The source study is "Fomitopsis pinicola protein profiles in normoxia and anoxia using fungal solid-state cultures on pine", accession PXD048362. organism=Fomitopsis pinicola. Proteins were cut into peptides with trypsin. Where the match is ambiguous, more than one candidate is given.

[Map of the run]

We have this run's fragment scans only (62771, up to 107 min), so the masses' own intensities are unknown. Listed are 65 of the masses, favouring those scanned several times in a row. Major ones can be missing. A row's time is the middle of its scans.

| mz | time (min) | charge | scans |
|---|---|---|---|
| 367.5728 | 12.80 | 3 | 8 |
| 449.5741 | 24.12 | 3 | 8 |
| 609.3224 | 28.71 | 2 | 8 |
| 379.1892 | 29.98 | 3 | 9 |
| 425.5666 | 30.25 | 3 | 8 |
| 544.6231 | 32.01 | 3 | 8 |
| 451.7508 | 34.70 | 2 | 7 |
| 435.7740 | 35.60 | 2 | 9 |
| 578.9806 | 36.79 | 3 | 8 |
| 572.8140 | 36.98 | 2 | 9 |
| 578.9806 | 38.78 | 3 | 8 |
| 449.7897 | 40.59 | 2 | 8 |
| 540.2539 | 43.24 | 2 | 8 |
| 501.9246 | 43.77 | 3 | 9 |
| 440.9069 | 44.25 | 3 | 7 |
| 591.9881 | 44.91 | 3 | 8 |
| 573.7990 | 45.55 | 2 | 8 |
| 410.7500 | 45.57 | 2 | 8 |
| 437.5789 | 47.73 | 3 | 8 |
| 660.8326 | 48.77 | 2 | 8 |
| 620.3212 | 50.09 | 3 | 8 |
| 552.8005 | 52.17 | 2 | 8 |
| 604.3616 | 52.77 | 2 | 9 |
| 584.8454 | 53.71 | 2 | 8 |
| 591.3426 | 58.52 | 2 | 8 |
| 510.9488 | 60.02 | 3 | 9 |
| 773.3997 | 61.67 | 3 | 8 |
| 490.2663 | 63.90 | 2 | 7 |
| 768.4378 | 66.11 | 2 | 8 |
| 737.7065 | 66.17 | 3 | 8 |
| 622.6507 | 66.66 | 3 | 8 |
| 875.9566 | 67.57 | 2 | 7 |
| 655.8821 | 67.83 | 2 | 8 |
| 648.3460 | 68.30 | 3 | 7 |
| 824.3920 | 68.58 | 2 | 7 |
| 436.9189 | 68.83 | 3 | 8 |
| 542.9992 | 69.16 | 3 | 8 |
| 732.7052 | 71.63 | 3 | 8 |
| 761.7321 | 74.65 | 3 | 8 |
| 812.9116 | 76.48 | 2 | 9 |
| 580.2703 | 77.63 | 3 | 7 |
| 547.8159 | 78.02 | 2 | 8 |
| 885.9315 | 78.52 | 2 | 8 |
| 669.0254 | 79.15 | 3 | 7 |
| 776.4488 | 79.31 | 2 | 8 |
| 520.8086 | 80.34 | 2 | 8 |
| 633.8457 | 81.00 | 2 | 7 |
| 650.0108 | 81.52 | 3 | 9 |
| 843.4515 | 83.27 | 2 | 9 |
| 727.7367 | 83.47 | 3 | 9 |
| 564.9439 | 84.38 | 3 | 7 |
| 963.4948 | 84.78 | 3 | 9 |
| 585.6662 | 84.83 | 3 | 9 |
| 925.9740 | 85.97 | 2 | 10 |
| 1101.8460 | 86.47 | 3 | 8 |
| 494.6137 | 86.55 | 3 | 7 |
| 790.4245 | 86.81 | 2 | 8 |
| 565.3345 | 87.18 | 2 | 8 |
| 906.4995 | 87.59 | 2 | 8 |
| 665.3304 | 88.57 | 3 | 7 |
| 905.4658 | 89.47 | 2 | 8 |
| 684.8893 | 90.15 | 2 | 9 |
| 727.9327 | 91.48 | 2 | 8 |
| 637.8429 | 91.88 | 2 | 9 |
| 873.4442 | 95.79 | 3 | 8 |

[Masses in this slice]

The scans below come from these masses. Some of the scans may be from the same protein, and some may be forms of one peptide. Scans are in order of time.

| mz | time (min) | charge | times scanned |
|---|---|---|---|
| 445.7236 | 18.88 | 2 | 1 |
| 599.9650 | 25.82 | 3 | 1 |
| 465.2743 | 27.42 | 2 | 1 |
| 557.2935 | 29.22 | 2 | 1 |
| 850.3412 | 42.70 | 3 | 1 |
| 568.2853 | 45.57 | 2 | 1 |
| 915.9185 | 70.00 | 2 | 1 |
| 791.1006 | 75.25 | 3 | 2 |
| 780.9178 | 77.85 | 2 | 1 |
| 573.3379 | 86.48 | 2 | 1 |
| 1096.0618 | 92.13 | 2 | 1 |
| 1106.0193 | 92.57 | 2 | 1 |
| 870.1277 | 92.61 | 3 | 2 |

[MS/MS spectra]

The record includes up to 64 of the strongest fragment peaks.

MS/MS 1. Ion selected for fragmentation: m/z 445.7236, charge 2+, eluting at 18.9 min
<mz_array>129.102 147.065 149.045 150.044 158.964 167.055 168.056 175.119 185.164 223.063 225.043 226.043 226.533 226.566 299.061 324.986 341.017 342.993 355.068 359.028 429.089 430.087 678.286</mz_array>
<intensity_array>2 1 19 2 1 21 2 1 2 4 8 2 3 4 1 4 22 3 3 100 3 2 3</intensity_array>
Ion assignments: y1+ = 175.12, y5+ = 678.29, a2+ = 185.16
First choice: LVEEMNR
Chance of being right: 0.90
Source protein: Dipeptidase (FOMPIDRAFT_1025455, S8DYR7, Fomitopsis schrenkii)

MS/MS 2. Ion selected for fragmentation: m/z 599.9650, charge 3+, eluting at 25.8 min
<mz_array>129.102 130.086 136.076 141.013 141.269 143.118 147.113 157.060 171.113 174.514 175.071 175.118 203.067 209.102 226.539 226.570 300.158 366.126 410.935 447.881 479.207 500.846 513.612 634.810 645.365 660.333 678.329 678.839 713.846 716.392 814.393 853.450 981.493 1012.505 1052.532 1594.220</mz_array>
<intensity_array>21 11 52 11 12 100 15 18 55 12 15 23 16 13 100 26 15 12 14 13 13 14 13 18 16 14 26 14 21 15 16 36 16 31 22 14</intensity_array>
Ion assignments: y1+ = 175.12, y5+ = 645.37, y6+ = 716.39, y7+ = 853.45, y8+ = 981.49, y9+ = 1052.53, y11++ = 634.81, y12++ = 678.33, y13++ = 713.85, b2+ = 171.11, b3+ = 300.16, a2+ = 143.12, internal-SS-H2O = 157.06, internal-SS = 175.07, internal-HA = 209.10
First choice: AVEAASSEAQHAELVER isolated at M+1
Chance of being right: 0.99
Source protein: Uncharacterized protein (DAEQUDRAFT_729270, A0A165NQ69, Daedalea quercina)

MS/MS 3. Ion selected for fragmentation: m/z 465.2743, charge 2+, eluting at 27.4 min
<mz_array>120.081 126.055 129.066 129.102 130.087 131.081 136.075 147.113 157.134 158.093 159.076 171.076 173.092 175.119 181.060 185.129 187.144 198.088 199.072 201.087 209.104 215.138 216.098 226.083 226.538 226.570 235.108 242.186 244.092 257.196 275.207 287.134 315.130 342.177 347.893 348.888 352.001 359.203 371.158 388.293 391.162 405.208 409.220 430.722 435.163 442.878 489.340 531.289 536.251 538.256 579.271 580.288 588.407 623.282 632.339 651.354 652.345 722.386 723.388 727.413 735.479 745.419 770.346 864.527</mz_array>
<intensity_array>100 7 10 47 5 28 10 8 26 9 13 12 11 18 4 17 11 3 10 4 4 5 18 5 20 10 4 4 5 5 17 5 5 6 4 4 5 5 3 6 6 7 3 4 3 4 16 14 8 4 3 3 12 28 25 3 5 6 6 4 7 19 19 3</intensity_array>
Ion assignments: y1+ = 175.12, y3+ = 359.20, y5+ = 531.29, y6+ = 632.34, y7+ = 745.42, b2+ = 185.13, y1-NH3+ = 158.09, y3-NH3+ = 342.18, y7-H2O+ = 727.41, a2+ = 157.13
First choice: ALLTATPSR
Chance of being right: 0.99
Source protein: Mannosyl-oligosaccharide glucosidase (FOMPIDRAFT_148297, S8EP12, Fomitopsis schrenkii)
Further peaks fit a co-eluting peptide: TNAENEFVTIKK (3+), giving y1+ = 147.11, b2+ = 216.10, y2+ = 275.21, b3+ = 287.13, y3+ = 388.29, y4+ = 489.34, y5+ = 588.41, y6+ = 735.48

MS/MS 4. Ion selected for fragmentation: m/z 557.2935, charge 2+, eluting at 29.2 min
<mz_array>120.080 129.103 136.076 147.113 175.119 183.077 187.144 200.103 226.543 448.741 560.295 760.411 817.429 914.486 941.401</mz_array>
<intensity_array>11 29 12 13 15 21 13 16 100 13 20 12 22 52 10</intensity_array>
Ion assignments: y1+ = 175.12, y4+ = 560.30, y6+ = 760.41, y7+ = 817.43, y8+ = 914.49, b2+ = 200.10, y8-H2O++ = 448.74, b2-NH3+ = 183.08
First choice: AQPGTVWQAR
Chance of being right: 0.99
Source protein: Mannosyl-oligosaccharide glucosidase (FOMPIDRAFT_148297, S8EP12, Fomitopsis schrenkii)

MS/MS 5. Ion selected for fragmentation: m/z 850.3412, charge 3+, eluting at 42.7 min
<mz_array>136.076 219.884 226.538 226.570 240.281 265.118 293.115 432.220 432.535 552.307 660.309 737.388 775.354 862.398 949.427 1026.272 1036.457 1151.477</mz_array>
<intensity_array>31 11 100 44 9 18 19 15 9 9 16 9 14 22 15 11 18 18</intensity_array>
Ion assignments: y4+ = 432.22, y7+ = 775.35, y8+ = 862.40, y9+ = 949.43, y10+ = 1036.46, y11+ = 1151.48, b2+ = 293.12, a2+ = 265.12, Y immonium = 136.08
First choice: YEWDKEEDDTSDSSSDIDEGAR
Chance of being right: 0.90
Source protein: Mannosyl-oligosaccharide glucosidase (FOMPIDRAFT_148297, S8EP12, Fomitopsis schrenkii)

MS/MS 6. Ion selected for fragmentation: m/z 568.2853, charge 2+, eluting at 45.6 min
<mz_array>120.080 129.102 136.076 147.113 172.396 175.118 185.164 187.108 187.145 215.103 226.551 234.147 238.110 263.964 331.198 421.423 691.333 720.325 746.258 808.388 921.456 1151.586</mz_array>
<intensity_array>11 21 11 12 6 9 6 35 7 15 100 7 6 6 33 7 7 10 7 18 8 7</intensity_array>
Ion assignments: y1+ = 147.11, y2+ = 234.15, y3+ = 331.20, y7+ = 808.39, y8+ = 921.46, b2+ = 215.10, y1-H2O+ = 129.10, y6-NH3+ = 720.33, a2+ = 187.11, Y immonium = 136.08
First choice: DVLAQYDPSK
Chance of being right: 0.99
Source protein: Mannosyl-oligosaccharide glucosidase (FOMPIDRAFT_148297, S8EP12, Fomitopsis schrenkii)

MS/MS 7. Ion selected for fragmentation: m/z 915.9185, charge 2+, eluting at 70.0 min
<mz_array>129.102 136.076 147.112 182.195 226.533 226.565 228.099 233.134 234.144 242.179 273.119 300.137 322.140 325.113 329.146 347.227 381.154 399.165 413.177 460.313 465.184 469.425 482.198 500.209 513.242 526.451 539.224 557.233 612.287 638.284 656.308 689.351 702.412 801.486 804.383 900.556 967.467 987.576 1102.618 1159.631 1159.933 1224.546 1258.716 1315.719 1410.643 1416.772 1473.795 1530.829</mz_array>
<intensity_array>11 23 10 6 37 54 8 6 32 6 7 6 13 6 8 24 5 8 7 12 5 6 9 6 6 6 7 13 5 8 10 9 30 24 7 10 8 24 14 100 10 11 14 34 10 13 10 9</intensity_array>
Ion assignments: y7+ = 689.35, y8+ = 804.38, y9+ = 967.47, y11+ = 1224.55, y12+ = 1410.64, b3+ = 322.14, Y immonium = 136.08
First choice: TGYVWEQYDAVTGEGR
Chance of being right: 0.90
Source protein: Mannosyl-oligosaccharide glucosidase (FOMPIDRAFT_148297, S8EP12, Fomitopsis schrenkii)

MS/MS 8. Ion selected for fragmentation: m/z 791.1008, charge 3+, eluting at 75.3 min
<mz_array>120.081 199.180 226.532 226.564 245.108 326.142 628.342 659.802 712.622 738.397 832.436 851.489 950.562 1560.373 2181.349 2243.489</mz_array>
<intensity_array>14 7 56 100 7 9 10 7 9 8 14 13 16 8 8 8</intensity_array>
Ion assignments: y6+ = 738.40, y7+ = 851.49, y8+ = 950.56, F immonium = 120.08
First choice: EGGVQVIKDAPNNVVITTEFLK
Chance of being right: 0.60
Source protein: Mannosyl-oligosaccharide glucosidase (FOMPIDRAFT_148297, S8EP12, Fomitopsis schrenkii), if the peptide is right

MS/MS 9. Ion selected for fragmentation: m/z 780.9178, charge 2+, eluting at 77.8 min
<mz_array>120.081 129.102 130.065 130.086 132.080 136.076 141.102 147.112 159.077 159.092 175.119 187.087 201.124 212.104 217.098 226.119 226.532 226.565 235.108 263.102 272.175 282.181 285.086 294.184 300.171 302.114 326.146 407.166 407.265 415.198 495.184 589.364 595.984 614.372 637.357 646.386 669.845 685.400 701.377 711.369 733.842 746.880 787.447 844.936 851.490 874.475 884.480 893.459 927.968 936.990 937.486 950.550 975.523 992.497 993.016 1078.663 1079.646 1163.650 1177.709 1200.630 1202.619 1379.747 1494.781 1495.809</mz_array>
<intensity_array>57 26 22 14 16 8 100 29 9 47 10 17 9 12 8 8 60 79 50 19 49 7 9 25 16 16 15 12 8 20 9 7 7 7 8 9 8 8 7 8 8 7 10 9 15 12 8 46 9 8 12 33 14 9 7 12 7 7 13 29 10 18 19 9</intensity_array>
Ion assignments: y1+ = 147.11, y3+ = 407.27, y5+ = 637.36, y7+ = 851.49, y8+ = 950.55, y10+ = 1163.65, y1-H2O+ = 129.10, y1-NH3+ = 130.09, b5-NH3+ = 495.18, a2+ = 159.08, F immonium = 120.08
First choice: DAPNNVVITTEFLK
Chance of being right: 0.90
Source protein: Mannosyl-oligosaccharide glucosidase (FOMPIDRAFT_148297, S8EP12, Fomitopsis schrenkii)

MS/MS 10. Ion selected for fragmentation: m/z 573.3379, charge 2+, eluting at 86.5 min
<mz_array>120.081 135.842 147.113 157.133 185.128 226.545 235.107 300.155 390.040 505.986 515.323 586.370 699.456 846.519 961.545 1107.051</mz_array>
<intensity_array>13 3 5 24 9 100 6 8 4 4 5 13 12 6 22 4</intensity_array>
Ion assignments: y5+ = 586.37, y6+ = 699.46, y7+ = 846.52, y8+ = 961.55, b2+ = 185.13, b3+ = 300.16, a2+ = 157.13, F immonium = 120.08
First choice: AIDFLALNLR
Chance of being right: 0.99
Source protein: Splicing factor Cactin (DAEQUDRAFT_807535, A0A165U4S8, Daedalea quercina)

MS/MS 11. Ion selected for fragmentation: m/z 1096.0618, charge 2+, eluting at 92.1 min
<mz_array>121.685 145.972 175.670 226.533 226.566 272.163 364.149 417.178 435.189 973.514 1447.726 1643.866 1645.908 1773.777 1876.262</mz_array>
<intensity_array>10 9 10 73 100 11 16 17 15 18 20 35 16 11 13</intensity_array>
Ion assignments: y9+ = 973.51, y13+ = 1447.73, y15+ = 1643.87, b3+ = 364.15, b4+ = 435.19, b4-H2O+ = 417.18
First choice: FDTAIPVPVDYPTTDLEGLK
Chance of being right: 0.90
Source protein: Mannosyl-oligosaccharide glucosidase (FOMPIDRAFT_148297, S8EP12, Fomitopsis schrenkii)

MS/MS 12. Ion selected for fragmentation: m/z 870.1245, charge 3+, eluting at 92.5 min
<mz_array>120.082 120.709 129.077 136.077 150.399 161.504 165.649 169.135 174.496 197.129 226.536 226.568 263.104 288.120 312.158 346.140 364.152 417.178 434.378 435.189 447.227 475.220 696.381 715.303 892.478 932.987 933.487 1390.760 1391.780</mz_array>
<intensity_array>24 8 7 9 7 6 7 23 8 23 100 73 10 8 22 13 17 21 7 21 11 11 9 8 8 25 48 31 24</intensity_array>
Compared with scan 11, this peptide measures about 417.24 Da heavier. Shared peaks include scan 11's b3+ and b4+. Shifted by that mass: scan 11's y9+ to 1390.76 (y13+ here).
Ion assignments: y13+ = 1390.76, y17++ = 932.99, b2+ = 263.10, b3+ = 364.15, b4+ = 435.19, b3-H2O+ = 346.14, b4-H2O+ = 417.18, internal-DTA = 288.12, internal-PVD = 312.16, internal-PVDY = 475.22, F immonium = 120.08, Y immonium = 136.08, y17++ 13C = 933.49
First choice: FDTAIPVPVDYPTTDLEGLKAFAK
Chance of being right: 0.60
Source protein: Mannosyl-oligosaccharide glucosidase (FOMPIDRAFT_148297, S8EP12, Fomitopsis schrenkii), if the peptide is right

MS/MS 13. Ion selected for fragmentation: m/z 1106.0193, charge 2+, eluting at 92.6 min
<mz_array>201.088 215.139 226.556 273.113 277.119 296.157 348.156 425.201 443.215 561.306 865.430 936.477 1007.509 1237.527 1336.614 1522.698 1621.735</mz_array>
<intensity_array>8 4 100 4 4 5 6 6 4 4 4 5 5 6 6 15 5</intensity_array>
Ion assignments: y7+ = 865.43, y8+ = 936.48, y9+ = 1007.51, y12+ = 1336.61, y14+ = 1522.70, y15+ = 1621.74, b4+ = 443.22, b3-H2O+ = 296.16, b4-H2O+ = 425.20, a2+ = 215.14, internal-AEF = 348.16
First choice: EIAEFVGEVDDAAAFEEIEK
Chance of being right: 0.90
Source protein: Mannosyl-oligosaccharide glucosidase (FOMPIDRAFT_148297, S8EP12, Fomitopsis schrenkii)

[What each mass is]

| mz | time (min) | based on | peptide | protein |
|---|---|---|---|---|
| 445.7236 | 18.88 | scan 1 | LVEEMNR | Dipeptidase (S8DYR7) |
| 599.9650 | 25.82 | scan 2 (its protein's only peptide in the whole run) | AVEAASSEAQHAELVER isolated at M+1 | Uncharacterized protein (A0A165NQ69) (rests on one peptide) |
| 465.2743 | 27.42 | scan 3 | ALLTATPSR | Mannosyl-oligosaccharide glucosidase (S8EP12) |
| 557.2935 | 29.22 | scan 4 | AQPGTVWQAR | Mannosyl-oligosaccharide glucosidase (S8EP12) |
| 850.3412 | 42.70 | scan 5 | YEWDKEEDDTSDSSSDIDEGAR | Mannosyl-oligosaccharide glucosidase (S8EP12) |
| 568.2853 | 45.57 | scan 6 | DVLAQYDPSK | Mannosyl-oligosaccharide glucosidase (S8EP12) |
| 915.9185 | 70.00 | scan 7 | TGYVWEQYDAVTGEGR | Mannosyl-oligosaccharide glucosidase (S8EP12) |
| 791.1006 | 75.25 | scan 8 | EGGVQVIKDAPNNVVITTEFLK (uncertain) | Mannosyl-oligosaccharide glucosidase (S8EP12), if the peptide is right |
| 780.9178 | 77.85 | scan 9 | DAPNNVVITTEFLK | Mannosyl-oligosaccharide glucosidase (S8EP12) |
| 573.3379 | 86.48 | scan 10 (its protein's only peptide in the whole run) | AIDFLALNLR | Splicing factor Cactin (A0A165U4S8) (rests on one peptide) |
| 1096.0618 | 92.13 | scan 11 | FDTAIPVPVDYPTTDLEGLK | Mannosyl-oligosaccharide glucosidase (S8EP12) |
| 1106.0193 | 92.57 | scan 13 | EIAEFVGEVDDAAAFEEIEK | Mannosyl-oligosaccharide glucosidase (S8EP12) |
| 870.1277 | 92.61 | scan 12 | FDTAIPVPVDYPTTDLEGLKAFAK (uncertain) | Mannosyl-oligosaccharide glucosidase (S8EP12), if the peptide is right |

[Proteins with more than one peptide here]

- Scans 3, 4, 5, 6, 7, 9, 11 and 13: 8 peptides of Mannosyl-oligosaccharide glucosidase (FOMPIDRAFT_148297, S8EP12, Fomitopsis schrenkii). These scans cover residues 94-107, 211-220, 233-242, 309-328, 357-378, 384-392, 605-624 and 765-780 of its 800 residues. Scans 8 and 12 may belong here too.